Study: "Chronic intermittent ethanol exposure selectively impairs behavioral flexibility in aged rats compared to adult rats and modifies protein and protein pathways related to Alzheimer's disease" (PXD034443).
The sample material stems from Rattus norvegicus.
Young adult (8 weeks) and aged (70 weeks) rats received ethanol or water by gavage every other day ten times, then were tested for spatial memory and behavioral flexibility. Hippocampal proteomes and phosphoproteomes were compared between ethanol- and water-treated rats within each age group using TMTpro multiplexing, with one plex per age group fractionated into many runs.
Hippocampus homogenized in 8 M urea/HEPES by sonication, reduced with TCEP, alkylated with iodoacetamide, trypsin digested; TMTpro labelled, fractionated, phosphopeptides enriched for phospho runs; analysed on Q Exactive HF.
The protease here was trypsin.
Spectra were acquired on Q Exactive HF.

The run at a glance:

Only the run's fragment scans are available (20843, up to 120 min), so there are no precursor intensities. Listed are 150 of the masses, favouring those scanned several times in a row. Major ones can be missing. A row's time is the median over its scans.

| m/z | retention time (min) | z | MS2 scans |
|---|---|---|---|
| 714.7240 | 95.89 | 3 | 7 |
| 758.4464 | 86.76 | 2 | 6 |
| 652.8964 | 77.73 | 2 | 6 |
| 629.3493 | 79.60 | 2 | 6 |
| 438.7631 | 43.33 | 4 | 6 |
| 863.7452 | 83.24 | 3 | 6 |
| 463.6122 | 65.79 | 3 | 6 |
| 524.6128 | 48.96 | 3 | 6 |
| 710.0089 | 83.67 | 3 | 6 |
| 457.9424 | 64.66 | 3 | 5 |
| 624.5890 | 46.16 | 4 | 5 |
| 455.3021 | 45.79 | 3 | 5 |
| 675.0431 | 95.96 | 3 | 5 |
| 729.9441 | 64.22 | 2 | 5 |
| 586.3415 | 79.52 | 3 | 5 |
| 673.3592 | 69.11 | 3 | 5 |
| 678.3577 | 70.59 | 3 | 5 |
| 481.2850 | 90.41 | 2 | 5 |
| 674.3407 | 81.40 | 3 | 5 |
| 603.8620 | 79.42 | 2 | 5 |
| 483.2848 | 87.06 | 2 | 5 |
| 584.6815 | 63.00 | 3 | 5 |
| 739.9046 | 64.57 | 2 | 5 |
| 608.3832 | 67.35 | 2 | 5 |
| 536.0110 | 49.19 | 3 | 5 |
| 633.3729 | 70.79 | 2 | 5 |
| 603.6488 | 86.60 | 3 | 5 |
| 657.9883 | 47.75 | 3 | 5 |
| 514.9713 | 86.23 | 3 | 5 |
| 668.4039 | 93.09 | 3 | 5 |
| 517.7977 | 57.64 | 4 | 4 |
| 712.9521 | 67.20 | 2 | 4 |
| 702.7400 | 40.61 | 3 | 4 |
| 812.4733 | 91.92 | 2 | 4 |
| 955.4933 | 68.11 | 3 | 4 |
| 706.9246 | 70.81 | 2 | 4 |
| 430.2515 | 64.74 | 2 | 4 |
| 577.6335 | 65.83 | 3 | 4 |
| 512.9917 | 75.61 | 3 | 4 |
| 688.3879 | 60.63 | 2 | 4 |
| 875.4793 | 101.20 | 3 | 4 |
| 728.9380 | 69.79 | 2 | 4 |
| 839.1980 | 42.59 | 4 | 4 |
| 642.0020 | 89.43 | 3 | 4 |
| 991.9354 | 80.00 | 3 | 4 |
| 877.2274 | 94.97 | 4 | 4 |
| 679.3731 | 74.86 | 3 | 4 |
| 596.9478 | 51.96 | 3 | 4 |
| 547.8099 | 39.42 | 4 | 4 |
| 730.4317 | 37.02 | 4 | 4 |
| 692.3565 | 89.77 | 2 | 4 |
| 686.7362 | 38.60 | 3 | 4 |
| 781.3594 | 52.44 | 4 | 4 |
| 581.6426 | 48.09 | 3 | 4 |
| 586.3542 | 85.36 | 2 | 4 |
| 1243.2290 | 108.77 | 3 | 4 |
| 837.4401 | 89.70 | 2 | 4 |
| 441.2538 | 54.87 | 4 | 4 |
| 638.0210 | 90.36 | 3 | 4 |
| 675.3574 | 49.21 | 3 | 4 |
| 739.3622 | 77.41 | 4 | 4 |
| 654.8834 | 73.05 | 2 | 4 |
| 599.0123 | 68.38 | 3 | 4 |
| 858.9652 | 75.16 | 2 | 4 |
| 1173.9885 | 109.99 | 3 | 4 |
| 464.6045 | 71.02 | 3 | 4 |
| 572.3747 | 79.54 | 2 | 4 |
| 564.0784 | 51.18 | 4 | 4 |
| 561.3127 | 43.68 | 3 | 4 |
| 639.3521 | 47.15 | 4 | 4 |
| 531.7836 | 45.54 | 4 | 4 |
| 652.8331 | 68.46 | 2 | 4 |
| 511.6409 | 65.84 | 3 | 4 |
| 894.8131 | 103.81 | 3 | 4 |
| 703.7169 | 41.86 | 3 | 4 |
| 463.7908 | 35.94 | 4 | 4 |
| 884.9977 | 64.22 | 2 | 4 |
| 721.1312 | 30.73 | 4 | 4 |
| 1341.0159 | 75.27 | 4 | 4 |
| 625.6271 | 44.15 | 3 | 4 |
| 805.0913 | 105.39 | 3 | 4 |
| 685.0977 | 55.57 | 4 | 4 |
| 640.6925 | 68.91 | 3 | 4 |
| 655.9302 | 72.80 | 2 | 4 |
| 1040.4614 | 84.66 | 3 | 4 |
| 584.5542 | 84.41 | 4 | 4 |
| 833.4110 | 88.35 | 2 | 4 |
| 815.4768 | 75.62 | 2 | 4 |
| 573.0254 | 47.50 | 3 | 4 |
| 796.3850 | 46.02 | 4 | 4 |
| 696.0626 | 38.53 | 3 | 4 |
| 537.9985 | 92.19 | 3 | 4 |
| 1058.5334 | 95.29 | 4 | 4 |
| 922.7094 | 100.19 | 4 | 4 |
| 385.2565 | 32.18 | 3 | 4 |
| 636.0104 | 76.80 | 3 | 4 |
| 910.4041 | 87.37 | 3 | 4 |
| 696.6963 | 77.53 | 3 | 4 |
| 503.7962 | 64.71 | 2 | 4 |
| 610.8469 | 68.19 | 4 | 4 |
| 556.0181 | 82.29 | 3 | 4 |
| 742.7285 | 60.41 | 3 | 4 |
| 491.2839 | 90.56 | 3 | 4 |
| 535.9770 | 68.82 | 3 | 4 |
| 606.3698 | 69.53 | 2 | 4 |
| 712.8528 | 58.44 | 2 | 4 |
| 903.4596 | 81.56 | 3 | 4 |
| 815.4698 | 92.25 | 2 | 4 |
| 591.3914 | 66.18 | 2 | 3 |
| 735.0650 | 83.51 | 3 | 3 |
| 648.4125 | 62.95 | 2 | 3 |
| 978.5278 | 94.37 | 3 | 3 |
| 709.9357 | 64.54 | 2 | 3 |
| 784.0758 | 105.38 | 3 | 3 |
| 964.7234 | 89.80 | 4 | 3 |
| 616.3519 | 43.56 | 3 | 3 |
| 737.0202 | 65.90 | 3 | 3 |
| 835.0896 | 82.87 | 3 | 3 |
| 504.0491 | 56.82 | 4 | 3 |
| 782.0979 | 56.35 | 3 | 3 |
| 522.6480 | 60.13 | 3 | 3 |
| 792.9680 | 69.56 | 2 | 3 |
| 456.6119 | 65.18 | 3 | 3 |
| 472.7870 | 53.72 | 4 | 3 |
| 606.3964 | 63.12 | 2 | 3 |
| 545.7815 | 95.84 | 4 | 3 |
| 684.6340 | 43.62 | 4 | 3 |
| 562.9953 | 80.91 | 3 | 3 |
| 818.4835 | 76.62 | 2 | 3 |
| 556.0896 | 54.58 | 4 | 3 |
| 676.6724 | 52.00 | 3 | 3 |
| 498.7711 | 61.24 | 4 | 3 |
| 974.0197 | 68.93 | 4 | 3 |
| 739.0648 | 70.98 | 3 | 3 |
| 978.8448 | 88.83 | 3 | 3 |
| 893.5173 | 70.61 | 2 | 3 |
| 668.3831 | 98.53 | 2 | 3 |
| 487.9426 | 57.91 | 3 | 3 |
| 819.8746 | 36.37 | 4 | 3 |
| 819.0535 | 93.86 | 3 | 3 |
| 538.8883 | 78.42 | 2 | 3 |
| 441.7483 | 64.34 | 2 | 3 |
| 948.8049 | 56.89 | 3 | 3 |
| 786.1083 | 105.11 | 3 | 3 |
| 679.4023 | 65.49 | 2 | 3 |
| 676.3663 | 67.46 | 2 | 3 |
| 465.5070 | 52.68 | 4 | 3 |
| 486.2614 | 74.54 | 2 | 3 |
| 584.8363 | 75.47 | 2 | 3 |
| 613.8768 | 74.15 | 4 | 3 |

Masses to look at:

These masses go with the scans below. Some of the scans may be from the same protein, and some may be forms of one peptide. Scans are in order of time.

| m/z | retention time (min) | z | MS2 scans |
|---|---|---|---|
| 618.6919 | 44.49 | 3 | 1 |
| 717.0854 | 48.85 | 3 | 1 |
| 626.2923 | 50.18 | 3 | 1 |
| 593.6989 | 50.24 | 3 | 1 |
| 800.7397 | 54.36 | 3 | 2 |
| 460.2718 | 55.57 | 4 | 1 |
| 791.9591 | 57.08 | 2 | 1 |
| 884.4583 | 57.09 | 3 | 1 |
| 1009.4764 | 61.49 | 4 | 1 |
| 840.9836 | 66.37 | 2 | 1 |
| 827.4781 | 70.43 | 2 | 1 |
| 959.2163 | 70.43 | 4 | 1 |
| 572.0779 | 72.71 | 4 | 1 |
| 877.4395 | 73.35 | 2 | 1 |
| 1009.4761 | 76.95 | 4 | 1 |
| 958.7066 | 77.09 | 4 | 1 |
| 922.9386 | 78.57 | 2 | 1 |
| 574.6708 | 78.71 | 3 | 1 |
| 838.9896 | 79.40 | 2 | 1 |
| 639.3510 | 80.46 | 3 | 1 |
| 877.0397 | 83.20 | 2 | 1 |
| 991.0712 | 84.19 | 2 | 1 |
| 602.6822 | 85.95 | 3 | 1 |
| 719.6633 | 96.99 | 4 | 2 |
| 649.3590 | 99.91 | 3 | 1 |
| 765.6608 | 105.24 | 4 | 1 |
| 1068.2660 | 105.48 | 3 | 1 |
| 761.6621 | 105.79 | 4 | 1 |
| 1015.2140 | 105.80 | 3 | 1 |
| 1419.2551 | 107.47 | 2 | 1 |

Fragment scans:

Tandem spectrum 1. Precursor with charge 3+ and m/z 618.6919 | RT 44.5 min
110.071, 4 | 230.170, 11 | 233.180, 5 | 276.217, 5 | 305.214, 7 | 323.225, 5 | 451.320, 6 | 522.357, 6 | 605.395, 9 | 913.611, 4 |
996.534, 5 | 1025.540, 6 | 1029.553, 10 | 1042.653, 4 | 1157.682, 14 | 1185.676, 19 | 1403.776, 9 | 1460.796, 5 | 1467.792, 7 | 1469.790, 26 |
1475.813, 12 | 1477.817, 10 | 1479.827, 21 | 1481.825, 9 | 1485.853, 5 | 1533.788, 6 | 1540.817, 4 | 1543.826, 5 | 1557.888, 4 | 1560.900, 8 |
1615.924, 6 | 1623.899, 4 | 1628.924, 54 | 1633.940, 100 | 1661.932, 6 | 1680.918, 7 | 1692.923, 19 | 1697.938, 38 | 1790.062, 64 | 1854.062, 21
Assignment: [TMTpro]-GK[TMTpro]FEDM[Oxidation]AK[TMTpro]
Certainty: 90%
Other candidates: none close
Protein: High mobility group protein B1 (Hmgb1, P63159)
Peaks accounted for: y1+ = 451.320, y2+ = 522.357, b5+ = 1185.676, b7+ = 1403.776, y3-CH4SO+ = 605.395, y6-CH4SO+ = 996.534, y7-NH3+ = 1475.813, a3+ = 913.611, a5+ = 1157.682, precursor+ = 1854.062, intact tag = 305.214

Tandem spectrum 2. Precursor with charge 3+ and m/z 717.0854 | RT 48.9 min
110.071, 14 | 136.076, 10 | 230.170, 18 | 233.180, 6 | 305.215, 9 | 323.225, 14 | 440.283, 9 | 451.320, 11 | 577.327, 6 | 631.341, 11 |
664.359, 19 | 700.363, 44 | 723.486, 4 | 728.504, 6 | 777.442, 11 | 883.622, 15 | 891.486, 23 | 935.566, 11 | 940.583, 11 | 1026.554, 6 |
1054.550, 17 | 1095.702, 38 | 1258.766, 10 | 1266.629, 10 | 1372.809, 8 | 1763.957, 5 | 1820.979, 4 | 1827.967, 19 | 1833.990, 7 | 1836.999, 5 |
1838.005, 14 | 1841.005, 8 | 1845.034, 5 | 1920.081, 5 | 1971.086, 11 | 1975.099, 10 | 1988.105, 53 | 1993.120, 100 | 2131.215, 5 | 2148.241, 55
Assignment: [TMTpro]-GSAGSINYPDK[TMTpro]K[TMTpro]
Certainty: 99%
Other candidates: none close
Protein: SLIT-ROBO Rho GTPase activating protein 3 (Srgap3, A0A8I6GHT9)
Peaks accounted for: y1+ = 451.320, y2+ = 883.622, y4+ = 1095.702, y5+ = 1258.766, y6+ = 1372.809, b4+ = 577.327, b5+ = 664.359, b6+ = 777.442, b7+ = 891.486, b8+ = 1054.550, b10+ = 1266.629, a8+ = 1026.554, imm(Y) = 136.076, intact tag = 305.215

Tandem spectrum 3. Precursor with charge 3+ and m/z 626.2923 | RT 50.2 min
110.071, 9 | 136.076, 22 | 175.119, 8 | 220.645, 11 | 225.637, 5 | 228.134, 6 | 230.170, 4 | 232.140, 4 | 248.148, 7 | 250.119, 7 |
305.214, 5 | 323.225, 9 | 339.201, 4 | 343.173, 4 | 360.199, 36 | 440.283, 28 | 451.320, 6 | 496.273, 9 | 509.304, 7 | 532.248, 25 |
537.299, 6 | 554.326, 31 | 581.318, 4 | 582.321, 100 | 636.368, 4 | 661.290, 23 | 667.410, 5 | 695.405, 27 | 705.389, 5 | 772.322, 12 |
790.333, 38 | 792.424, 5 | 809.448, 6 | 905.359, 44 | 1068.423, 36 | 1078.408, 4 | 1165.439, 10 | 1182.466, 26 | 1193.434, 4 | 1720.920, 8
Assignment: [TMTpro]-NYLNYDEEGDQGR
Certainty: 99%
Other candidates: none close
Protein: Secretogranin-1 (Chgb, O35314)
Peaks accounted for: y1+ = 175.119, y2+ = 232.140, y3+ = 360.199, y5+ = 532.248, y6+ = 661.290, y7+ = 790.333, y8+ = 905.359, y9+ = 1068.423, y10+ = 1182.466, b2+ = 582.321, b3+ = 695.405, b4+ = 809.448, y3-NH3+ = 343.173, y7-H2O+ = 772.322, y10-NH3+ = 1165.439, b4-NH3+ = 792.424, a2+ = 554.326, a3+ = 667.410, int(LN) = 228.134, imm(Y) = 136.076, intact tag = 305.214

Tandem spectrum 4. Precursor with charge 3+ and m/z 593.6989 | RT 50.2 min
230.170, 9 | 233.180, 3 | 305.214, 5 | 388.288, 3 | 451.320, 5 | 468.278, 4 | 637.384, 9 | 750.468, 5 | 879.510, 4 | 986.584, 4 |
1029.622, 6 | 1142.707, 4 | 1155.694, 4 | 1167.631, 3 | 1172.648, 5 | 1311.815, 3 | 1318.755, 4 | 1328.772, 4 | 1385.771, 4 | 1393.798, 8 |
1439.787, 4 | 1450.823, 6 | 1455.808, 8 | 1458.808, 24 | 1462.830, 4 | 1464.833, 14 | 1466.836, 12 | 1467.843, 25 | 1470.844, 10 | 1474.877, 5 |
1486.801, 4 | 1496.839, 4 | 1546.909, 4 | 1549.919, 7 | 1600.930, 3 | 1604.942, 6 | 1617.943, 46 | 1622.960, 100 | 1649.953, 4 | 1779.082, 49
Assignment: [TMTpro]-YK[TMTpro]ELGEK[TMTpro]
Certainty: 90%
Other candidates: none close
Protein: Protein disulfide-isomerase A3 (Pdia3, P11598)
Peaks accounted for: y1+ = 451.320, y3+ = 637.384, y4+ = 750.468, y5+ = 879.510, y6+ = 1311.815, b1+ = 468.278, b3+ = 1029.622, b4+ = 1142.707, b6+ = 1328.772, precursor+ = 1779.082, intact tag = 305.214

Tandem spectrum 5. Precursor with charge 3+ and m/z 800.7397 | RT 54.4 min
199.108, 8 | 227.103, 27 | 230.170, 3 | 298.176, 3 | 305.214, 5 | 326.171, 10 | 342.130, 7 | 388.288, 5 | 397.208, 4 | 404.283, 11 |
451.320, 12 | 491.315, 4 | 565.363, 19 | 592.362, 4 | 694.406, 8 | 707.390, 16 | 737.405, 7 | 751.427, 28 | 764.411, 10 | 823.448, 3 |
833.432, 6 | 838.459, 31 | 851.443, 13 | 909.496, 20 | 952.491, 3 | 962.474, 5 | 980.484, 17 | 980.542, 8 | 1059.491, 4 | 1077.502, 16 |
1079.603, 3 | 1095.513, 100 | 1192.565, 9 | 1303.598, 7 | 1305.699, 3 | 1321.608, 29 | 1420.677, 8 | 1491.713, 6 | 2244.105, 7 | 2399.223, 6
Assignment: [TMTpro]-VSTN[Deamidated]GSEDPEVAASGENK[TMTpro]
Certainty: 99%
Other candidates: none close
Protein: E3 ubiquitin-protein ligase (Itch, A0A0G2K9T1)
Peaks accounted for: y1+ = 451.320, y2+ = 565.363, y3+ = 694.406, y4+ = 751.427, y5+ = 838.459, y6+ = 909.496, y7+ = 980.542, y8+ = 1079.603, y10+ = 1305.699, b1+ = 404.283, b2+ = 491.315, b3+ = 592.362, b4+ = 707.390, b5+ = 764.411, b6+ = 851.443, b7+ = 980.484, b8+ = 1095.513, b9+ = 1192.565, b10+ = 1321.608, b11+ = 1420.677, b12+ = 1491.713, b6-H2O+ = 833.432, b7-H2O+ = 962.474, b8-H2O+ = 1077.502, b10-H2O+ = 1303.598, a6+ = 823.448, a7+ = 952.491, int(PE-CO) = 199.108, int(PE) = 227.103, int(PEV) = 326.171, int(EDP) = 342.130, int(PEVA) = 397.208, intact tag = 305.214

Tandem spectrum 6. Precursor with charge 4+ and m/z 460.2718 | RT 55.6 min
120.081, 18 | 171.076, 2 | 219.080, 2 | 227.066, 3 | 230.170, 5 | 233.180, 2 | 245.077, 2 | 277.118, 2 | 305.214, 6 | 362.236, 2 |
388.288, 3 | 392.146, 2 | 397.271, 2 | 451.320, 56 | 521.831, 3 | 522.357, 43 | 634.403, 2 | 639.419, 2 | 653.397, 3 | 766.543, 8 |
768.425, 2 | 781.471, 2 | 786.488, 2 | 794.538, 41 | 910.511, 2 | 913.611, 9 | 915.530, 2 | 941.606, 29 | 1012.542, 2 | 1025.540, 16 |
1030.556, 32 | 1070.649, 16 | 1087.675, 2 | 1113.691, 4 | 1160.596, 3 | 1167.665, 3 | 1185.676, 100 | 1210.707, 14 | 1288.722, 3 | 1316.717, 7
Relative to scan 1, this peptide measures about 16.00 Da lighter. Recurring here: scan 1's b5+, y1+ and y2+.
Assignment: [TMTpro]-GK[TMTpro]FEDMAK[TMTpro]
Certainty: 99%
Other candidates: none close
Protein: High mobility group protein B1 (Hmgb1, P63159)
Peaks accounted for: y1+ = 451.320, y2+ = 522.357, y3+ = 653.397, y4+ = 768.425, b1+ = 362.236, b2+ = 794.538, b3+ = 941.606, b4+ = 1070.649, b5+ = 1185.676, b6+ = 1316.717, b5-H2O+ = 1167.665, a2+ = 766.543, a3+ = 913.611, a6+ = 1288.722, int(ED-H2O) = 227.066, int(ED) = 245.077, int(FE) = 277.118, int(FED) = 392.146, imm(F) = 120.081, intact tag = 305.214

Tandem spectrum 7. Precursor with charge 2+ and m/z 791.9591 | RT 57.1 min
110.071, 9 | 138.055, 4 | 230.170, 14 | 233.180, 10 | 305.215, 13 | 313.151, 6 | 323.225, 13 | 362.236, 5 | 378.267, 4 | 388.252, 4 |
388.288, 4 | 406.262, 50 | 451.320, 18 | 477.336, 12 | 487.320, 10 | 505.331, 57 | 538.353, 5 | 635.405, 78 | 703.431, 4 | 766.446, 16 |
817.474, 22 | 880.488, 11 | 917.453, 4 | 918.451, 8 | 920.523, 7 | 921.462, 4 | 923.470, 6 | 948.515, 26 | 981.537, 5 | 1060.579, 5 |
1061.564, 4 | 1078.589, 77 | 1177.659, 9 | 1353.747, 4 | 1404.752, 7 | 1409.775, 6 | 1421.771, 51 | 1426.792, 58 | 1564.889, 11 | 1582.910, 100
Assignment: [TMTpro]-TVPTNMPSK[TMTpro]
Certainty: 99%
Other candidates: none close
Protein: Oligodendrocyte-myelin glycoprotein (Omg, F7EYB9)
Peaks accounted for: y1+ = 451.320, y2+ = 538.353, y3+ = 635.405, y4+ = 766.446, y5+ = 880.488, y6+ = 981.537, y7+ = 1078.589, y8+ = 1177.659, b1+ = 406.262, b2+ = 505.331, b4+ = 703.431, b5+ = 817.474, b6+ = 948.515, y7-H2O+ = 1060.579, y7-NH3+ = 1061.564, b2-H2O+ = 487.320, a1+ = 378.267, a2+ = 477.336, a6+ = 920.523, precursor+ = 1582.910, int(PTN) = 313.151, intact tag = 305.215

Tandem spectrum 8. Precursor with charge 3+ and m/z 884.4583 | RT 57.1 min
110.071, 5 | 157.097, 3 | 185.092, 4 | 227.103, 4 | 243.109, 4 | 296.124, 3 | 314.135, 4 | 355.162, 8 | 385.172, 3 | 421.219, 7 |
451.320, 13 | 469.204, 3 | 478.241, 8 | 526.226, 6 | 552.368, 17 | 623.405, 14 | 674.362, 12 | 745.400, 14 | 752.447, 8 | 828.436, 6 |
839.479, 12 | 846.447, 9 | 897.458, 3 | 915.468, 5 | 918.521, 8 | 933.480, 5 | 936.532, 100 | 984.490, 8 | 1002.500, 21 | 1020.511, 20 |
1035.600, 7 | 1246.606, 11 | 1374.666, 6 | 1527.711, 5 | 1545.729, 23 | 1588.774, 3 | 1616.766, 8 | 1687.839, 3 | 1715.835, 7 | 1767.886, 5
Assignment: [Acetyl]-AVAHGPVATSSPEQNGAVPSEATK[TMTpro]
Certainty: 99%
Other candidates: none close
Protein: Sodium- and chloride-dependent glycine transporter 1 (Slc6a9, P28572)
Peaks accounted for: y1+ = 451.320, y2+ = 552.368, y3+ = 623.405, y4+ = 752.447, y5+ = 839.479, y6+ = 936.532, y7+ = 1035.600, b4+ = 421.219, b5+ = 478.241, b7+ = 674.362, b8+ = 745.400, b9+ = 846.447, b10+ = 933.480, b11+ = 1020.511, b13+ = 1246.606, b14+ = 1374.666, b16+ = 1545.729, b17+ = 1616.766, b18+ = 1715.835, y6-H2O+ = 918.521, b9-H2O+ = 828.436, b10-H2O+ = 915.468, b11-H2O+ = 1002.500, b16-H2O+ = 1527.711, a17+ = 1588.774, a18+ = 1687.839, int(SP-CO) = 157.097, int(SP) = 185.092, int(PE) = 227.103, int(QN) = 243.109, int(SPE-H2O) = 296.124, int(SPE) = 314.135, int(PEQ) = 355.162, int(PSEA) = 385.172, int(PEQN) = 469.204, int(PEQNG) = 526.226, imm(H) = 110.071

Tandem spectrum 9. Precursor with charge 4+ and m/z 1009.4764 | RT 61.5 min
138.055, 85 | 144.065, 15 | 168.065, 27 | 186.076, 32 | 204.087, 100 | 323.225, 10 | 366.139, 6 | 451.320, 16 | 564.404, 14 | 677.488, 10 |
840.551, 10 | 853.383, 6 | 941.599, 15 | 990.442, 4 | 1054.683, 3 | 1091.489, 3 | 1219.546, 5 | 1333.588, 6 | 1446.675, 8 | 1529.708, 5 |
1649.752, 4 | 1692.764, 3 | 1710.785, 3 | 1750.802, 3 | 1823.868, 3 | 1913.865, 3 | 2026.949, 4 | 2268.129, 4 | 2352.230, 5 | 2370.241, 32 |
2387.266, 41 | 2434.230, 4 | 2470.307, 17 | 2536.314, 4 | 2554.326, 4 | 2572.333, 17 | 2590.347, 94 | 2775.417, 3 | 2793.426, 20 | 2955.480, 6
Assignment: [TMTpro]-WSC[Carbamidomethyl]DHTQN[Glycan:HexNAc5Hex3Fuc1]ITYLLK[TMTpro]
Certainty: 90%
Other candidates: none close
Protein: Oligodendrocyte-myelin glycoprotein (Omg, F7EYB9)
Peaks accounted for: y1+ = 451.320, y2+ = 564.404, y3+ = 677.488, y4+ = 840.551, y5+ = 941.599, y6+ = 1054.683, b4+ = 853.383, b5+ = 990.442, b6+ = 1091.489, b7+ = 1219.546, b8+ = 1333.588, b9+ = 1446.675, b11+ = 1710.785, b12+ = 1823.868, b10-H2O+ = 1529.708, b11-H2O+ = 1692.764, HexNAc fragment = 138.055, HexNAc fragment = 144.065, HexNAc-2H2O = 168.065, HexNAc-H2O = 186.076, HexNAc = 204.087, HexHexNAc = 366.139, Y0+ = 2387.266, Y1+ = 2590.347, Y2+ = 2793.426, Y3+ = 2955.480

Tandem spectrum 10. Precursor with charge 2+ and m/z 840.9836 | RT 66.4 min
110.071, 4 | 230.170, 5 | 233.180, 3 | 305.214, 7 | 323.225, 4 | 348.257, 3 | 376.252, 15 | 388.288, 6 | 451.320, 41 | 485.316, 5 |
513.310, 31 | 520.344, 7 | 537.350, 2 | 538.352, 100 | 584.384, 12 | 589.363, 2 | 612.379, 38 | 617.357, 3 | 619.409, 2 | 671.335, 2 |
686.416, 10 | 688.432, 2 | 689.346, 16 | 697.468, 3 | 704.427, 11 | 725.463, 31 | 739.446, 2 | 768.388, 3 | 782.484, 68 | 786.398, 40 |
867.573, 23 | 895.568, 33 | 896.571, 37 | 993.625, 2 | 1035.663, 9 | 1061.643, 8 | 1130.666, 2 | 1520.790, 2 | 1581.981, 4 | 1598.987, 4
Assignment: [TMTpro]-AHVIGIPC[Trioxidation]SK[TMTpro]
Certainty: 90%
Other candidates: none close
Protein: Oligodendrocyte-myelin glycoprotein (Omg, F7EYB9)
Peaks accounted for: y1+ = 451.320, y2+ = 538.352, y3+ = 689.346, y4+ = 786.398, b1+ = 376.252, b2+ = 513.310, b3+ = 612.379, b4+ = 725.463, b5+ = 782.484, b6+ = 895.568, y2-H2O+ = 520.344, y3-H2O+ = 671.335, y4-H2O+ = 768.388, a1+ = 348.257, a2+ = 485.316, a3+ = 584.384, a4+ = 697.468, a6+ = 867.573, imm(H) = 110.071, intact tag = 305.214, b6+ isotope = 896.571

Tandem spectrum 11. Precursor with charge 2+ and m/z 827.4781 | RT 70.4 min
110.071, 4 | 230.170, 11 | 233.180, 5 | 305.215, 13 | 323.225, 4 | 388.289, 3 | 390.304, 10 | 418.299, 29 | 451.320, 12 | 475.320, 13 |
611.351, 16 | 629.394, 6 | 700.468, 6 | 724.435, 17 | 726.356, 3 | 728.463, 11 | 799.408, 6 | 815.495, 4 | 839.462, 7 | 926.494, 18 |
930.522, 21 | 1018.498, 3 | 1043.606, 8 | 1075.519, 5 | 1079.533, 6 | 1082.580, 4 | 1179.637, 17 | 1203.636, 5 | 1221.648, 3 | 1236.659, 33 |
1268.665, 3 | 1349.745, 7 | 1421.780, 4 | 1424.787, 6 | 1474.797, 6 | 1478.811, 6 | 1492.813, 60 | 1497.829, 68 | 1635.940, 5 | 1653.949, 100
Assignment: [TMTpro]-LGPGVSDIC[Carbamidomethyl]K[TMTpro]
Certainty: 99%
Other candidates: none close
Protein: Prosaposin (Psap, P10960)
Peaks accounted for: y1+ = 451.320, y2+ = 611.351, y3+ = 724.435, y4+ = 839.462, y5+ = 926.494, y7+ = 1082.580, y8+ = 1179.637, y9+ = 1236.659, b1+ = 418.299, b2+ = 475.320, b4+ = 629.394, b5+ = 728.463, b6+ = 815.495, b7+ = 930.522, b8+ = 1043.606, b9+ = 1203.636, a1+ = 390.304, a5+ = 700.468, precursor+ = 1653.949, intact tag = 305.215

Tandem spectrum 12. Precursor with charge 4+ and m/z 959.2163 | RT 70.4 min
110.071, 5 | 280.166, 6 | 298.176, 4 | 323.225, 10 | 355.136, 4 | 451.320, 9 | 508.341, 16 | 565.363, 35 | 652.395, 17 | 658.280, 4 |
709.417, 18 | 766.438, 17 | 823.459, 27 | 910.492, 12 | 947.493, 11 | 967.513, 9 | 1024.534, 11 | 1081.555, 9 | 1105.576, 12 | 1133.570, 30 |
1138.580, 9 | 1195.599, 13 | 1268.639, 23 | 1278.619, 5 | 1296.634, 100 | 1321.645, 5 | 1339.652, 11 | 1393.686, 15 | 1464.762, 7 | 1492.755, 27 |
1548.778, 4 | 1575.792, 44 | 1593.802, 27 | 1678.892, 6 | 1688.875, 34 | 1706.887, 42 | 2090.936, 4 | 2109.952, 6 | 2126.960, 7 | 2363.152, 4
Assignment: [TMTpro]-HFTEQWYPVTLPTGSGGSGGMGSGGGGGSGGGSGGK[TMTpro]
Certainty: 99%
Other candidates: none close
Protein: Ras/Rap GTPase-activating protein SynGAP (Syngap1, Q9QUH6)
Peaks accounted for: y1+ = 451.320, y2+ = 508.341, y3+ = 565.363, y4+ = 652.395, y5+ = 709.417, y6+ = 766.438, y7+ = 823.459, y8+ = 910.492, y9+ = 967.513, y10+ = 1024.534, y11+ = 1081.555, y12+ = 1138.580, y13+ = 1195.599, y15+ = 1339.652, b5+ = 947.493, b6+ = 1133.570, b7+ = 1296.634, b8+ = 1393.686, b9+ = 1492.755, b10+ = 1593.802, b11+ = 1706.887, y15-H2O+ = 1321.645, y25-H2O+ = 2109.952, b7-H2O+ = 1278.619, b10-H2O+ = 1575.792, b11-H2O+ = 1688.875, a6+ = 1105.576, a7+ = 1268.639, a9+ = 1464.762, a11+ = 1678.892, int(PVT-H2O) = 280.166, int(PVT) = 298.176, imm(H) = 110.071

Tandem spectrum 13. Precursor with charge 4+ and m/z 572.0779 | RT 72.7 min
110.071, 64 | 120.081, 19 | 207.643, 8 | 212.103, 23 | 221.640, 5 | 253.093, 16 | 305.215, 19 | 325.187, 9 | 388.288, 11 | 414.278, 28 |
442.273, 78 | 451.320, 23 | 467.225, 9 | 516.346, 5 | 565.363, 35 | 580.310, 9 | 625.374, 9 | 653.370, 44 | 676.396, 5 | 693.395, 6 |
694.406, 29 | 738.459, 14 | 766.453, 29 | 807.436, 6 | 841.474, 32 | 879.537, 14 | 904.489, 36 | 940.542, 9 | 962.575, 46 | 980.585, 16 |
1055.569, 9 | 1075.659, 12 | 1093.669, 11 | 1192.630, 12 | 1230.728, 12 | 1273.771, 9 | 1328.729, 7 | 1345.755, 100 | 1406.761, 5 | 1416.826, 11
Assignment: [TMTpro]-HPNIITLHDVFENK[TMTpro]
Certainty: 99%
Other candidates: none close
Protein: Death-associated protein kinase 3 (Dapk3, O88764)
Peaks accounted for: y1+ = 451.320, y2+ = 565.363, y3+ = 694.406, y4+ = 841.474, y5+ = 940.542, y6+ = 1055.569, y7+ = 1192.630, y9+ = 1406.761, b1+ = 442.273, b1++ = 221.640, b3+ = 653.370, b4+ = 766.453, b5+ = 879.537, b6+ = 980.585, b7+ = 1093.669, b8+ = 1230.728, b9+ = 1345.755, y3-H2O+ = 676.396, b6-H2O+ = 962.575, b7-H2O+ = 1075.659, b9-NH3+ = 1328.729, a1+ = 414.278, a3+ = 625.374, a4+ = 738.459, int(PN) = 212.103, int(HD) = 253.093, int(PNI) = 325.187, int(TLHD) = 467.225, imm(H) = 110.071, imm(F) = 120.081, intact tag = 305.215

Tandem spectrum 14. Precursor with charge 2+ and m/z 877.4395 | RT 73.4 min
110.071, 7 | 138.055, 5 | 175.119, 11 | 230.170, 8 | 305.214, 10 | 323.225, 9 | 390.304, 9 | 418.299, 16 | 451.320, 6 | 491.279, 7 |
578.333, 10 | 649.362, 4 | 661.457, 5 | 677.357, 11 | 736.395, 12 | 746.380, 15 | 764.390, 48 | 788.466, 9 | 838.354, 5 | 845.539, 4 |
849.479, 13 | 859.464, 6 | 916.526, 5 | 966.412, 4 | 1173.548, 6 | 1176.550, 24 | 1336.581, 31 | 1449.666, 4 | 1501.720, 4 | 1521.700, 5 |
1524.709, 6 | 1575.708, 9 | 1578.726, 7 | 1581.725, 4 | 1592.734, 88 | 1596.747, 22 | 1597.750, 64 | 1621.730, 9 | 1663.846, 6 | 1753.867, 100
Assignment: [TMTpro]-IC[Carbamidomethyl]PLQC[Carbamidomethyl]IC[Carbamidomethyl]TER
Certainty: 99%
Other candidates: none close
Protein: Oligodendrocyte-myelin glycoprotein (Omg, F7EYB9)
Peaks accounted for: y1+ = 175.119, y6+ = 838.354, y7+ = 966.412, y9+ = 1176.550, y10+ = 1336.581, b1+ = 418.299, b2+ = 578.333, b4+ = 788.466, b5+ = 916.526, a1+ = 390.304, precursor+ = 1753.867, intact tag = 305.214

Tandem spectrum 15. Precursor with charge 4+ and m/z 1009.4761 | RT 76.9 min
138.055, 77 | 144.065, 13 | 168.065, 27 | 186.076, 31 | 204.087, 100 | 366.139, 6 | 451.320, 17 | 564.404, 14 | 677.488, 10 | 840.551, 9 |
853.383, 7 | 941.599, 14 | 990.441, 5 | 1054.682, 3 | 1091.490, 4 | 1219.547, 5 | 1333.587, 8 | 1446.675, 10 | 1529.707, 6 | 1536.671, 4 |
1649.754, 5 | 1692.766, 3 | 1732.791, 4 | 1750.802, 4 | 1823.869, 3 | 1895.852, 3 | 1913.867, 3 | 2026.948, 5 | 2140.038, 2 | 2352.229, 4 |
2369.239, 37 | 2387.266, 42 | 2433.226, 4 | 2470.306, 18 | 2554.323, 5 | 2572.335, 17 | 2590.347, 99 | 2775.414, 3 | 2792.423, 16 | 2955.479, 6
Assignment: [TMTpro]-WSC[Carbamidomethyl]DHTQNITYLLK[TMTpro] with an N-glycan of about 1648 Da, composition not settled
Certainty: 90%
Other candidates: none close
Protein: Oligodendrocyte-myelin glycoprotein (Omg, F7EYB9)
Peaks accounted for: y1+ = 451.320, y2+ = 564.404, y3+ = 677.488, y4+ = 840.551, y5+ = 941.599, y6+ = 1054.682, b4+ = 853.383, b5+ = 990.441, b6+ = 1091.490, b7+ = 1219.547, b8+ = 1333.587, b9+ = 1446.675, b12+ = 1823.869, b10-H2O+ = 1529.707, b11-H2O+ = 1692.766, HexNAc fragment = 138.055, HexNAc fragment = 144.065, HexNAc-2H2O = 168.065, HexNAc-H2O = 186.076, HexNAc = 204.087, HexHexNAc = 366.139, Y0+ = 2387.266, Y1+ = 2590.347, Y3+ = 2955.479

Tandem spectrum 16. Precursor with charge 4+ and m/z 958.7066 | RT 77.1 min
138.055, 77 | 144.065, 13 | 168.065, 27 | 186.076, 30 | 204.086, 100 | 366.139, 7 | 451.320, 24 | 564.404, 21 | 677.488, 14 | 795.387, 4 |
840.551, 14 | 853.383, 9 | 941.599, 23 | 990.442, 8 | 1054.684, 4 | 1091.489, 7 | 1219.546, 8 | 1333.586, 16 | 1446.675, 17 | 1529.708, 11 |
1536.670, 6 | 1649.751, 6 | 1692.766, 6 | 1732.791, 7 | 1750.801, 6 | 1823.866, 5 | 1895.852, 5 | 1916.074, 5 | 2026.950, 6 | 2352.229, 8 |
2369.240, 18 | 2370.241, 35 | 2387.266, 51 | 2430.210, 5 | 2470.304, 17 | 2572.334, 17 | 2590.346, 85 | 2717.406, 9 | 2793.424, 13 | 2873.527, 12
Assignment: [TMTpro]-WSC[Carbamidomethyl]DHTQNITYLLK[TMTpro] plus an N-glycan near 1445 Da; its composition is open
Certainty: 90%
Other candidates: none close
Protein: Oligodendrocyte-myelin glycoprotein (Omg, F7EYB9)
Peaks accounted for: y1+ = 451.320, y2+ = 564.404, y3+ = 677.488, y4+ = 840.551, y5+ = 941.599, y6+ = 1054.684, b4+ = 853.383, b5+ = 990.442, b6+ = 1091.489, b7+ = 1219.546, b8+ = 1333.586, b9+ = 1446.675, b12+ = 1823.866, b10-H2O+ = 1529.708, b11-H2O+ = 1692.766, HexNAc fragment = 138.055, HexNAc fragment = 144.065, HexNAc-2H2O = 168.065, HexNAc-H2O = 186.076, HexNAc = 204.086, HexHexNAc = 366.139, Y0+ = 2387.266, Y1+ = 2590.346, Y2+ = 2793.424

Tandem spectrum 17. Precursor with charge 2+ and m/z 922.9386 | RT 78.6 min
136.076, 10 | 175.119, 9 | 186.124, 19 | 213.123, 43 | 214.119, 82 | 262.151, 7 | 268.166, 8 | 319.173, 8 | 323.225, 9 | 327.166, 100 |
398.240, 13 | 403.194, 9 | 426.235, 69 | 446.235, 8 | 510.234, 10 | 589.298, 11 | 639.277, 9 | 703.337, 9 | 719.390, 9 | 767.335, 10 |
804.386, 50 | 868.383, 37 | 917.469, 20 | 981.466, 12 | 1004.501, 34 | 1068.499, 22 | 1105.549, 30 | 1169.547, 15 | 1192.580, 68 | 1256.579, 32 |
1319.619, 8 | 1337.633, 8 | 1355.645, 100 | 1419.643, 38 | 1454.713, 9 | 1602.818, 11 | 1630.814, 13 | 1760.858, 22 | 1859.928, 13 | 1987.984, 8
Assignment: [Acetyl]-AVNVYSTSITQETM[Oxidation]SR
Certainty: 99%
Other candidates: none close
Protein: Microtubule-associated protein RP/EB family member 2 (Mapre2, Q3B8Q0)
Peaks accounted for: y1+ = 175.119, y2+ = 262.151, y4+ = 510.234, y5+ = 639.277, y6+ = 767.335, y7+ = 868.383, y8+ = 981.466, y9+ = 1068.499, y10+ = 1169.547, y11+ = 1256.579, y12+ = 1419.643, b2+ = 213.123, b3+ = 327.166, b4+ = 426.235, b5+ = 589.298, y4-CH4SO+ = 446.235, y6-CH4SO+ = 703.337, y7-CH4SO+ = 804.386, y8-CH4SO+ = 917.469, y9-CH4SO+ = 1004.501, y10-CH4SO+ = 1105.549, y11-CH4SO+ = 1192.580, y12-CH4SO+ = 1355.645, y13-CH4SO+ = 1454.713, a4+ = 398.240, int(VN-CO) = 186.124, int(VN) = 214.119, imm(Y) = 136.076

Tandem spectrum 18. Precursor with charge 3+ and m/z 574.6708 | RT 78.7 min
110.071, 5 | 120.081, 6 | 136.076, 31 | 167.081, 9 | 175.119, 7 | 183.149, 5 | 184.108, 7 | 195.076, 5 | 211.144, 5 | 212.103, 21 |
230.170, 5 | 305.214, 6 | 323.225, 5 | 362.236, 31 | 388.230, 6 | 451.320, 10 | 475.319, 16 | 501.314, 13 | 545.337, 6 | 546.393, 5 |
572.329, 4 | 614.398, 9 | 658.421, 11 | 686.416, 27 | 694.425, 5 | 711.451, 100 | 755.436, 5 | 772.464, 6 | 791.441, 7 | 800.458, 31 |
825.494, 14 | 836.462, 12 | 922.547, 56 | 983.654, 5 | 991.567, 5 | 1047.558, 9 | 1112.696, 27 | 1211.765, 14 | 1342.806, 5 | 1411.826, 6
Assignment: [TMTpro]-GPNLNPNPLINVR
Certainty: 99%
Other candidates: none close
Protein: Transmembrane protein 259 (Tmem259, F1LPC5)
Peaks accounted for: y1+ = 175.119, y3+ = 388.230, y4+ = 501.314, y5+ = 614.398, y6+ = 711.451, y7+ = 825.494, y8+ = 922.547, b1+ = 362.236, b4+ = 686.416, b5+ = 800.458, y6-NH3+ = 694.425, a3+ = 545.337, a4+ = 658.421, a5+ = 772.464, int(PL-CO) = 183.149, int(PN-CO) = 184.108, int(PL) = 211.144, int(PN) = 212.103, intact tag = 305.214

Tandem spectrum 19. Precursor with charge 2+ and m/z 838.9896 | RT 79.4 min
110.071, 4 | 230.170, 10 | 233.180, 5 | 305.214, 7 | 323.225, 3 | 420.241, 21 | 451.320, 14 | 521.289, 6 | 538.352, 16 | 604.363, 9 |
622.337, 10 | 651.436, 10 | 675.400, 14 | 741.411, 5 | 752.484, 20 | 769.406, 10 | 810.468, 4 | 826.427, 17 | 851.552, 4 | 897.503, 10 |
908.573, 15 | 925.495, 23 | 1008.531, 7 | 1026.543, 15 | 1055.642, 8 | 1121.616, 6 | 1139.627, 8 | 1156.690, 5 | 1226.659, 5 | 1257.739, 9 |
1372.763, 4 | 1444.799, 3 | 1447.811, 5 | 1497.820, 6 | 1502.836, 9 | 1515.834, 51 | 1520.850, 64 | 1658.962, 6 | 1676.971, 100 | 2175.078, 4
Assignment: [TMTpro]-DTTFGVTLSK[TMTpro]
Certainty: 99%
Other candidates: none close
Protein: Oligodendrocyte-myelin glycoprotein (Omg, F7EYB9)
Peaks accounted for: y1+ = 451.320, y2+ = 538.352, y3+ = 651.436, y4+ = 752.484, y5+ = 851.552, y6+ = 908.573, y7+ = 1055.642, y8+ = 1156.690, y9+ = 1257.739, b1+ = 420.241, b2+ = 521.289, b3+ = 622.337, b4+ = 769.406, b5+ = 826.427, b6+ = 925.495, b7+ = 1026.543, b8+ = 1139.627, b9+ = 1226.659, b7-H2O+ = 1008.531, b8-H2O+ = 1121.616, a4+ = 741.411, a6+ = 897.503, precursor+ = 1676.971, intact tag = 305.214

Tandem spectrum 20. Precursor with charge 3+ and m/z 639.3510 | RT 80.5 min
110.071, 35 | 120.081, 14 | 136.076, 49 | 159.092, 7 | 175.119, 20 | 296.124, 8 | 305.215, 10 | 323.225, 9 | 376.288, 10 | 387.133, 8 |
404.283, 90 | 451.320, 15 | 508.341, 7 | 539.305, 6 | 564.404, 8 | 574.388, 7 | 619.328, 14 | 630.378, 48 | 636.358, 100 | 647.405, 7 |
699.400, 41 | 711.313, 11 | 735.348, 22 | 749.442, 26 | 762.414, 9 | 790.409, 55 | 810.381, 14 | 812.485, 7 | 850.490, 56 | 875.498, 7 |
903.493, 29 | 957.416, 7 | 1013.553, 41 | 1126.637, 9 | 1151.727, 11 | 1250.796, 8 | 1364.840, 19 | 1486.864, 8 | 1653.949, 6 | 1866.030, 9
Assignment: [TMTpro]-VPEC[Carbamidomethyl]LYTLPNLHR
Certainty: 99%
Other candidates: none close
Protein: Protein flightless-1 homolog (Flii, Q5RKI5)
Peaks accounted for: y1+ = 175.119, y4+ = 539.305, y5+ = 636.358, y6+ = 749.442, y7+ = 850.490, y8+ = 1013.553, y9+ = 1126.637, b1+ = 404.283, b3+ = 630.378, b4+ = 790.409, b5+ = 903.493, y5-NH3+ = 619.328, a1+ = 376.288, a4+ = 762.414, a5+ = 875.498, int(PEC[Carbamidomethyl]) = 387.133, imm(H) = 110.071, imm(Y) = 136.076, intact tag = 305.215

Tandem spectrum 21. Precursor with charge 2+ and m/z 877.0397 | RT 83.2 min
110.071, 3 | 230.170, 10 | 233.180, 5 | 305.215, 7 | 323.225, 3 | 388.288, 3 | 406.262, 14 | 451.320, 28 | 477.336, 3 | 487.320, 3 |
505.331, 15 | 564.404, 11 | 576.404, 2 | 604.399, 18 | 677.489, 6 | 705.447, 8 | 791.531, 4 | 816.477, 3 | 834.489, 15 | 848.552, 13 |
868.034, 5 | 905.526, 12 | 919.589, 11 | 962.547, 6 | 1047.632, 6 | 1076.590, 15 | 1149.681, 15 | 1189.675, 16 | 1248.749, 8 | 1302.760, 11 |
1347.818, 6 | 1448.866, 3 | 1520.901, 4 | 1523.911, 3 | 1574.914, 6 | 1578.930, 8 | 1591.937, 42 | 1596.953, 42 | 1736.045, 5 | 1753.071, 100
Assignment: [TMTpro]-TVVTEAGNLLK[TMTpro]
Certainty: 99%
Other candidates: none close
Protein: Prosaposin (Psap, P10960)
Peaks accounted for: y1+ = 451.320, y2+ = 564.404, y3+ = 677.489, y4+ = 791.531, y5+ = 848.552, y6+ = 919.589, y8+ = 1149.681, y9+ = 1248.749, y10+ = 1347.818, b1+ = 406.262, b2+ = 505.331, b3+ = 604.399, b4+ = 705.447, b5+ = 834.489, b6+ = 905.526, b7+ = 962.547, b8+ = 1076.590, b9+ = 1189.675, b10+ = 1302.760, b2-H2O+ = 487.320, b5-H2O+ = 816.477, a2+ = 477.336, a3+ = 576.404, precursor-H2O++ = 868.034, precursor+ = 1753.071, intact tag = 305.215

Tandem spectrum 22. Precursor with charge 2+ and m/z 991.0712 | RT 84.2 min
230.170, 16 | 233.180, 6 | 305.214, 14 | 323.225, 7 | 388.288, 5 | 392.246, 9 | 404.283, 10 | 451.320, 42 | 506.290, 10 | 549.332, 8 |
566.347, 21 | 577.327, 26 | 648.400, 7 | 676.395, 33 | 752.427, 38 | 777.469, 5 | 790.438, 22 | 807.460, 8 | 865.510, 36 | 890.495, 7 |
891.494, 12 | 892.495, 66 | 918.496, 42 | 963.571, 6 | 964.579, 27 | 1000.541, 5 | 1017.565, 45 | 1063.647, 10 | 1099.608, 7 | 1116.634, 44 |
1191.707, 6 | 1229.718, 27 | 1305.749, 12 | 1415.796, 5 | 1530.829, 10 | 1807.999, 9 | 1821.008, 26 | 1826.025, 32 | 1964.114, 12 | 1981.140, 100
Assignment: [TMTpro]-SNAVNQVVLWDK[TMTpro]
Certainty: 99%
Other candidates: none close
Protein: Signal peptidase complex subunit 3 (Spcs3, Q568Z4)
Peaks accounted for: y1+ = 451.320, y2+ = 566.347, y3+ = 752.427, y4+ = 865.510, y5+ = 964.579, y6+ = 1063.647, y7+ = 1191.707, y8+ = 1305.749, b1+ = 392.246, b2+ = 506.290, b3+ = 577.327, b4+ = 676.395, b5+ = 790.438, b6+ = 918.496, b7+ = 1017.565, b8+ = 1116.634, b9+ = 1229.718, b10+ = 1415.796, b11+ = 1530.829, b7-NH3+ = 1000.541, b8-NH3+ = 1099.608, a3+ = 549.332, a4+ = 648.400, a6+ = 890.495, precursor+ = 1981.140, intact tag = 305.214

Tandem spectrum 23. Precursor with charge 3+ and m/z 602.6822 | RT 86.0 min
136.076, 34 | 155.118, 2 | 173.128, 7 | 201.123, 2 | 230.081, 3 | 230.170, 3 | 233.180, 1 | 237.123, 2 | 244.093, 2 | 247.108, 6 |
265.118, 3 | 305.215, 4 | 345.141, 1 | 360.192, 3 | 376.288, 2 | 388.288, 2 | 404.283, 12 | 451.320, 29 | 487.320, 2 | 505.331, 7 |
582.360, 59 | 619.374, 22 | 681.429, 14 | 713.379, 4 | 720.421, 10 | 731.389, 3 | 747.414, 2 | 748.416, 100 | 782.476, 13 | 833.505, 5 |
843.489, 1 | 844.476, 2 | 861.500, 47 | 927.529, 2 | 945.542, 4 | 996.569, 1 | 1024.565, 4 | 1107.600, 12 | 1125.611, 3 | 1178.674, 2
Assignment: [TMTpro]-VTNELYTVMK[TMTpro]
Certainty: 99%
Other candidates: none close
Protein: SLIT-ROBO Rho GTPase activating protein 3 (Srgap3, A0A8I6GHT9)
Peaks accounted for: y1+ = 451.320, y2+ = 582.360, y3+ = 681.429, y4+ = 782.476, y5+ = 945.542, b1+ = 404.283, b2+ = 505.331, b3+ = 619.374, b4+ = 748.416, b5+ = 861.500, b6+ = 1024.565, b7+ = 1125.611, y5-H2O+ = 927.529, b2-H2O+ = 487.320, b4-NH3+ = 731.389, b5-H2O+ = 843.489, b5-NH3+ = 844.476, b7-H2O+ = 1107.600, a1+ = 376.288, a4+ = 720.421, a5+ = 833.505, a6+ = 996.569, int(TV-CO) = 173.128, int(TV) = 201.123, int(YT-CO) = 237.123, int(NE) = 244.093, int(YT-H2O) = 247.108, int(YT) = 265.118, int(TNE) = 345.141, imm(Y) = 136.076, intact tag = 305.215

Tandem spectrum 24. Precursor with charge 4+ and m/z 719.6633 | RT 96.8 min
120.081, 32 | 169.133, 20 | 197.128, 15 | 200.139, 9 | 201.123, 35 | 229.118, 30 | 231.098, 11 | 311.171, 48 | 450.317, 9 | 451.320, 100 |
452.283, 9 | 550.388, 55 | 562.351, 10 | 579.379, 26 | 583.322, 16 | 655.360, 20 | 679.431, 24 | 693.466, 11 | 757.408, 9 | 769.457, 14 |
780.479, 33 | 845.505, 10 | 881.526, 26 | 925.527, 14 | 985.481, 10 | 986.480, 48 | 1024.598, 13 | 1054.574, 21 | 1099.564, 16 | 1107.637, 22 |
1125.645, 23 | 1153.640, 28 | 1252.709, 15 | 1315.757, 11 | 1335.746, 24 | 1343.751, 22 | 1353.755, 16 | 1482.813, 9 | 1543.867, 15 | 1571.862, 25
Assignment: VETGILRPGMVVTFAPVNITTEVK[TMTpro]
Certainty: 99%
Other candidates: none close
Protein: Elongation factor 1-alpha 2 (Eef1a2, P62632)
Peaks accounted for: y1+ = 451.320, y2+ = 550.388, y3+ = 679.431, y4+ = 780.479, y5+ = 881.526, b2+ = 229.118, b7+ = 769.457, b10+ = 1054.574, b11+ = 1153.640, b12+ = 1252.709, b13+ = 1353.755, b15+ = 1571.862, y22-NH3++ = 1315.757, b13-H2O+ = 1335.746, b14-H2O+ = 1482.813, a2+ = 201.123, a11+ = 1125.645, a15+ = 1543.867, int(PV-CO) = 169.133, int(PV) = 197.128, int(ET) = 231.098, int(PVN) = 311.171, imm(F) = 120.081

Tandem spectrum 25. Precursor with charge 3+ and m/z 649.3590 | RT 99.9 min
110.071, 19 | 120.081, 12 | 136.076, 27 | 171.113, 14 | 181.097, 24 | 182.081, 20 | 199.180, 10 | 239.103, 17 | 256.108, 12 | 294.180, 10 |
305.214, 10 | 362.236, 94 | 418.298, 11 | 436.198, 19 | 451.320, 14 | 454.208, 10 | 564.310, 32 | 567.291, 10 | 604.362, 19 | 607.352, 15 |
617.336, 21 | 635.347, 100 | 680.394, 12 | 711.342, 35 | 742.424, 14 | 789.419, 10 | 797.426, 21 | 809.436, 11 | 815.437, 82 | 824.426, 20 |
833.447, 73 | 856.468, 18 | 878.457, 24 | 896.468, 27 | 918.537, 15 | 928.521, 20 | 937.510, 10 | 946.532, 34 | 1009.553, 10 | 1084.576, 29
Assignment: [TMTpro]-LFDESILIGSGYTAR
Certainty: 95%
Other candidates: none close
Protein: Transformation/transcription domain-associated protein (Trrap, A0ABK0M266)
Peaks accounted for: y5+ = 567.291, y7+ = 711.342, y8+ = 824.426, y9+ = 937.510, b1+ = 418.298, b3+ = 680.394, b4+ = 809.436, b5+ = 896.468, b6+ = 1009.553, b5-H2O+ = 878.457, imm(F) = 120.081, imm(Y) = 136.076, intact tag = 305.214

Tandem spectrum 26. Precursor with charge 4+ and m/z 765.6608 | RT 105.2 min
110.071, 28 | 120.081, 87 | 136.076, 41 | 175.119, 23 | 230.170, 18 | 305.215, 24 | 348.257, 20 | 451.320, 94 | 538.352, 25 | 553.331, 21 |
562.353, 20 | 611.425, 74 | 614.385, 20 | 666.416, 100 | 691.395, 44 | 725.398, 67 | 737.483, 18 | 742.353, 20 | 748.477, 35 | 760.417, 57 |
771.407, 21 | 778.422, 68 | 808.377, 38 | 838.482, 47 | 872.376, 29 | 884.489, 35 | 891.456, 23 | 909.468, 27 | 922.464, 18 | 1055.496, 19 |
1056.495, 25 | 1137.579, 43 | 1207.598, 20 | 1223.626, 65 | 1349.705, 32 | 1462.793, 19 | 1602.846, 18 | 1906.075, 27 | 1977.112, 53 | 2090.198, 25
Assignment: [TMTpro]-FC[Carbamidomethyl]IISGNQLLM[Oxidation]LDEDEIHPLLIR
Certainty: 90%
Other candidates: none close
Protein: Ras/Rap GTPase-activating protein SynGAP (Syngap1, Q9QUH6)
Peaks accounted for: y1+ = 175.119, y5+ = 611.425, y6+ = 748.477, y11+ = 1349.705, y12+ = 1462.793, b3+ = 725.398, b4+ = 838.482, imm(H) = 110.071, imm(F) = 120.081, intact tag = 305.215

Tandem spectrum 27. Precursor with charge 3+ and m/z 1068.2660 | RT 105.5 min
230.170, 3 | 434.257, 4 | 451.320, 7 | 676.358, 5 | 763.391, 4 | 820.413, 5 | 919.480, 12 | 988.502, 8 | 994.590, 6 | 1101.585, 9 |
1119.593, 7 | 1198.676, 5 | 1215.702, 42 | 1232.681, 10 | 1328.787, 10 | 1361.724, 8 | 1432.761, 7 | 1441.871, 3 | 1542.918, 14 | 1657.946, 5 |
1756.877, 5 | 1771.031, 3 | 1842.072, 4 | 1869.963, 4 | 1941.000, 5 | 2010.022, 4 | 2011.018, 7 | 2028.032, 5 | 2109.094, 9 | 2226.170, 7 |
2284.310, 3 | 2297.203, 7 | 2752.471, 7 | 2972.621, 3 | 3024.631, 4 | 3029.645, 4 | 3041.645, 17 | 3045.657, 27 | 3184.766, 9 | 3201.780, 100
Assignment: [TMTpro]-EGNASGVSLLEALDTILPPTRPTDK[TMTpro]
Certainty: 99%
Other candidates: none close
Protein: Elongation factor 1-alpha 2 (Eef1a2, P62632)
Peaks accounted for: y1+ = 451.320, y8+ = 1215.702, y9+ = 1328.787, y10+ = 1441.871, y11+ = 1542.918, y12+ = 1657.946, y13+ = 1771.031, y14+ = 1842.072, y18+ = 2284.310, b1+ = 434.257, b4+ = 676.358, b5+ = 763.391, b6+ = 820.413, b7+ = 919.480, b9+ = 1119.593, b10+ = 1232.681, b11+ = 1361.724, b12+ = 1432.761, b24+ = 2752.471, y8-NH3+ = 1198.676, b8-H2O+ = 988.502, b9-H2O+ = 1101.585

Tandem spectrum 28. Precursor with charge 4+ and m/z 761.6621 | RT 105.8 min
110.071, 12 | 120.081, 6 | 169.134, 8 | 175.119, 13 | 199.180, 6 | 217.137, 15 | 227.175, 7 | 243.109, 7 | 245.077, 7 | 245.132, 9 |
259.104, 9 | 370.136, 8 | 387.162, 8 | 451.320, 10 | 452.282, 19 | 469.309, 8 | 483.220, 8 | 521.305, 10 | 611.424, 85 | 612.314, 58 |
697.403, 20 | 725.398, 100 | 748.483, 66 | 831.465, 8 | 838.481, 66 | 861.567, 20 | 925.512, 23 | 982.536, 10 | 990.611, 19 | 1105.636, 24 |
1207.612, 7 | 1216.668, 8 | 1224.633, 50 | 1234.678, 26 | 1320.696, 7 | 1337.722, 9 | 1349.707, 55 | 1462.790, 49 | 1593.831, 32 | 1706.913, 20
Compared with scan 26, this peptide measures about 15.99 Da lighter. Shared peaks include scan 26's b3+, b4+, y1+, y5+, y6+, y11+ and y12+.
Assignment: [TMTpro]-FC[Carbamidomethyl]IISGNQLLMLDEDEIHPLLIR
Certainty: 99%
Other candidates: none close
Protein: Ras/Rap GTPase-activating protein SynGAP (Syngap1, Q9QUH6)
Peaks accounted for: y1+ = 175.119, y5+ = 611.424, y6+ = 748.483, y7+ = 861.567, y8+ = 990.611, y9+ = 1105.636, y10+ = 1234.678, y11+ = 1349.707, y12+ = 1462.790, y13+ = 1593.831, y14+ = 1706.913, y21++ = 1216.668, b1+ = 452.282, b2+ = 612.314, b3+ = 725.398, b4+ = 838.481, b5+ = 925.512, b6+ = 982.536, b8+ = 1224.633, b9+ = 1337.722, b8-NH3+ = 1207.612, b9-NH3+ = 1320.696, a3+ = 697.403, int(II-CO) = 199.180, int(LM-CO) = 217.137, int(II) = 227.175, int(NQ) = 243.109, int(DE) = 245.077, int(LM) = 245.132, int(SGN) = 259.104, int(SGNQ) = 387.162, imm(H) = 110.071, imm(F) = 120.081

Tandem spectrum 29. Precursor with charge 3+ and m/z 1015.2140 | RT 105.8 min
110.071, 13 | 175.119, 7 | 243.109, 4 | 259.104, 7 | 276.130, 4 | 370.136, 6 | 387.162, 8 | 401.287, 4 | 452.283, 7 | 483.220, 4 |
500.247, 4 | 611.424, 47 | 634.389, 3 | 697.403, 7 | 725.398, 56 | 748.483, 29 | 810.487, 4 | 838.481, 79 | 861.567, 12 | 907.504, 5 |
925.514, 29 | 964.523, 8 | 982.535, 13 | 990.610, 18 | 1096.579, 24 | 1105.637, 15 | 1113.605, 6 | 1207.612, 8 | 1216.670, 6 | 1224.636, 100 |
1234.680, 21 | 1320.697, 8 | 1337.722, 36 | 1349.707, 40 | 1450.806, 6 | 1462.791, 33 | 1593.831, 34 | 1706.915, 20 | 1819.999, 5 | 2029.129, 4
The same neutral mass as scan 28, in a different charge state and at about the same time. Shared peaks include scan 28's y8+, y9+, y10+, y11+, y12+, y13+, y14+ and y21++.
Assignment: [TMTpro]-FC[Carbamidomethyl]IISGNQLLMLDEDEIHPLLIR
Certainty: 99%
Other candidates: none close
Protein: Ras/Rap GTPase-activating protein SynGAP (Syngap1, Q9QUH6)
Peaks accounted for: y1+ = 175.119, y3+ = 401.287, y5+ = 611.424, y6+ = 748.483, y7+ = 861.567, y8+ = 990.610, y9+ = 1105.637, y10+ = 1234.680, y11+ = 1349.707, y12+ = 1462.791, y13+ = 1593.831, y14+ = 1706.915, y15+ = 1819.999, y21++ = 1216.670, b1+ = 452.283, b3+ = 725.398, b4+ = 838.481, b5+ = 925.514, b6+ = 982.535, b7+ = 1096.579, b8+ = 1224.636, b9+ = 1337.722, b10+ = 1450.806, b5-H2O+ = 907.504, b6-H2O+ = 964.523, b8-NH3+ = 1207.612, b9-NH3+ = 1320.697, a3+ = 697.403, a4+ = 810.487, int(NQ) = 243.109, int(SGN) = 259.104, int(SGNQ) = 387.162, imm(H) = 110.071

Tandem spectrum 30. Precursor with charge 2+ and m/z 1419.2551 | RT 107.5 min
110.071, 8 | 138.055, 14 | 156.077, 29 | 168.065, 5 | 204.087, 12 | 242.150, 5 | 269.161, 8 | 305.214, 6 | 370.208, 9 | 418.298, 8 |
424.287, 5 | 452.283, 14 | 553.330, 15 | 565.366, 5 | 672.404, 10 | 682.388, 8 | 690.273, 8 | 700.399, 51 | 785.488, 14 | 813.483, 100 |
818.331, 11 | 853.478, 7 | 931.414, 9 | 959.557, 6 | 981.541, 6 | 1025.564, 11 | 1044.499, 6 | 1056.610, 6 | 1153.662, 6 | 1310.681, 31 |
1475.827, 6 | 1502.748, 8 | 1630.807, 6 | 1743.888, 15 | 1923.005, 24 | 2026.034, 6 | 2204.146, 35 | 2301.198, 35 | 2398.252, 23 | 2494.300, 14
Assignment: [TMTpro]-FTFIPDQSFDQLLQLQEITLH
Certainty: 99%
Other candidates: none close
Protein: Oligodendrocyte-myelin glycoprotein (Omg, F7EYB9)
Peaks accounted for: y1+ = 156.077, y2+ = 269.161, y3+ = 370.208, y7+ = 853.478, y8+ = 981.541, b1+ = 452.283, b2+ = 553.330, b3+ = 700.399, b4+ = 813.483, b6+ = 1025.564, b10+ = 1502.748, b11+ = 1630.807, b12+ = 1743.888, b3-H2O+ = 682.388, a1+ = 424.287, a3+ = 672.404, a4+ = 785.488, int(QL) = 242.150, int(PDQSFD) = 690.273, imm(H) = 110.071, intact tag = 305.214

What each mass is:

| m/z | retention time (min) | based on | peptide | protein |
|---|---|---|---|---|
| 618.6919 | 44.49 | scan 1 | [TMTpro]-GK[TMTpro]FEDM[Oxidation]AK[TMTpro] | Hmgb1 |
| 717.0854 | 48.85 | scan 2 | [TMTpro]-GSAGSINYPDK[TMTpro]K[TMTpro] | Srgap3 |
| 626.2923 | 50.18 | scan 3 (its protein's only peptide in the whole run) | [TMTpro]-NYLNYDEEGDQGR | Chgb (rests on one peptide) |
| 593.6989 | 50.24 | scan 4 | [TMTpro]-YK[TMTpro]ELGEK[TMTpro] | Pdia3 |
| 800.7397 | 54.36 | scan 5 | [TMTpro]-VSTN[Deamidated]GSEDPEVAASGENK[TMTpro] | Itch |
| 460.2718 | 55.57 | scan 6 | [TMTpro]-GK[TMTpro]FEDMAK[TMTpro] | Hmgb1 |
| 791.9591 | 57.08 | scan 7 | [TMTpro]-TVPTNMPSK[TMTpro] | Omg |
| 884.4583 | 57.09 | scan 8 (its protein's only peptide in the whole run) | [Acetyl]-AVAHGPVATSSPEQNGAVPSEATK[TMTpro] | Slc6a9 (rests on one peptide) |
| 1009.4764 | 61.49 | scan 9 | [TMTpro]-WSC[Carbamidomethyl]DHTQN[Glycan:HexNAc5Hex3Fuc1]ITYLLK[TMTpro] | Omg |
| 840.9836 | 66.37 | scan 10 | [TMTpro]-AHVIGIPC[Trioxidation]SK[TMTpro] | Omg |
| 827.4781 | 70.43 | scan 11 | [TMTpro]-LGPGVSDIC[Carbamidomethyl]K[TMTpro] | Psap |
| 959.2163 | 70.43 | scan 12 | [TMTpro]-HFTEQWYPVTLPTGSGGSGGMGSGGGGGSGGGSGGK[TMTpro] | Syngap1 |
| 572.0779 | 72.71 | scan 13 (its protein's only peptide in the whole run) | [TMTpro]-HPNIITLHDVFENK[TMTpro] | Dapk3 (rests on one peptide) |
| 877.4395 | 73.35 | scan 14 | [TMTpro]-IC[Carbamidomethyl]PLQC[Carbamidomethyl]IC[Carbamidomethyl]TER | Omg |
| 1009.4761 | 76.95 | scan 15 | [TMTpro]-WSC[Carbamidomethyl]DHTQNITYLLK[TMTpro] carrying about 1648 Da of N-glycan of unsettled composition | Omg |
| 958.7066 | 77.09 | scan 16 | [TMTpro]-WSC[Carbamidomethyl]DHTQNITYLLK[TMTpro] plus an N-glycan near 1445 Da; its composition is open | Omg |
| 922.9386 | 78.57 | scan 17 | [Acetyl]-AVNVYSTSITQETM[Oxidation]SR | Mapre2 |
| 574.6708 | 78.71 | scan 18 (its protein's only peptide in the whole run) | [TMTpro]-GPNLNPNPLINVR | Tmem259 (rests on one peptide) |
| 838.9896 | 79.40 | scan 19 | [TMTpro]-DTTFGVTLSK[TMTpro] | Omg |
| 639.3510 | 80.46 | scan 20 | [TMTpro]-VPEC[Carbamidomethyl]LYTLPNLHR | Flii |
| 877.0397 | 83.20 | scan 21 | [TMTpro]-TVVTEAGNLLK[TMTpro] | Psap |
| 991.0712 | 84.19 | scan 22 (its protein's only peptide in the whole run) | [TMTpro]-SNAVNQVVLWDK[TMTpro] | Spcs3 (rests on one peptide) |
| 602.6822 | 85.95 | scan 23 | [TMTpro]-VTNELYTVMK[TMTpro] | Srgap3 |
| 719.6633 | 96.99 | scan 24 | VETGILRPGMVVTFAPVNITTEVK[TMTpro] | Eef1a2 |
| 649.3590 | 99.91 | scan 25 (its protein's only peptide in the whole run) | [TMTpro]-LFDESILIGSGYTAR | Trrap (rests on one peptide) |
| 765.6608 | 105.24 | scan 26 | [TMTpro]-FC[Carbamidomethyl]IISGNQLLM[Oxidation]LDEDEIHPLLIR | Syngap1 |
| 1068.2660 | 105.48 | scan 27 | [TMTpro]-EGNASGVSLLEALDTILPPTRPTDK[TMTpro] | Eef1a2 |
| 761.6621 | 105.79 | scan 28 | [TMTpro]-FC[Carbamidomethyl]IISGNQLLMLDEDEIHPLLIR | Syngap1 |
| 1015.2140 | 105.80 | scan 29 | [TMTpro]-FC[Carbamidomethyl]IISGNQLLMLDEDEIHPLLIR | Syngap1 |
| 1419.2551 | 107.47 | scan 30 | [TMTpro]-FTFIPDQSFDQLLQLQEITLH | Omg |

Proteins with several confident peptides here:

- Scans 2 and 23: 2 peptides of SLIT-ROBO Rho GTPase activating protein 3 (Srgap3, A0A8I6GHT9). These scans cover residues 156-165 and 923-934 of its 1104 residues.
- Scans 7, 9, 10, 14, 15, 16, 19 and 30: 6 peptides of Oligodendrocyte-myelin glycoprotein (Omg, F7EYB9). These scans cover residues 28-38, 163-171, 206-226, 230-243, 250-259 and 314-323 of its 443 residues.
- Scans 11 and 21: 2 peptides of Prosaposin (Psap, P10960). These scans cover residues 68-78 and 232-241 of its 554 residues.
- Scans 12, 26, 28 and 29: 2 peptides of Ras/Rap GTPase-activating protein SynGAP (Syngap1, Q9QUH6). These scans cover residues 48-70 and 357-392 of its 1308 residues.
- Scans 24 and 27: 2 peptides of Elongation factor 1-alpha 2 (Eef1a2, P62632). These scans cover residues 220-244 and 267-290 of its 463 residues.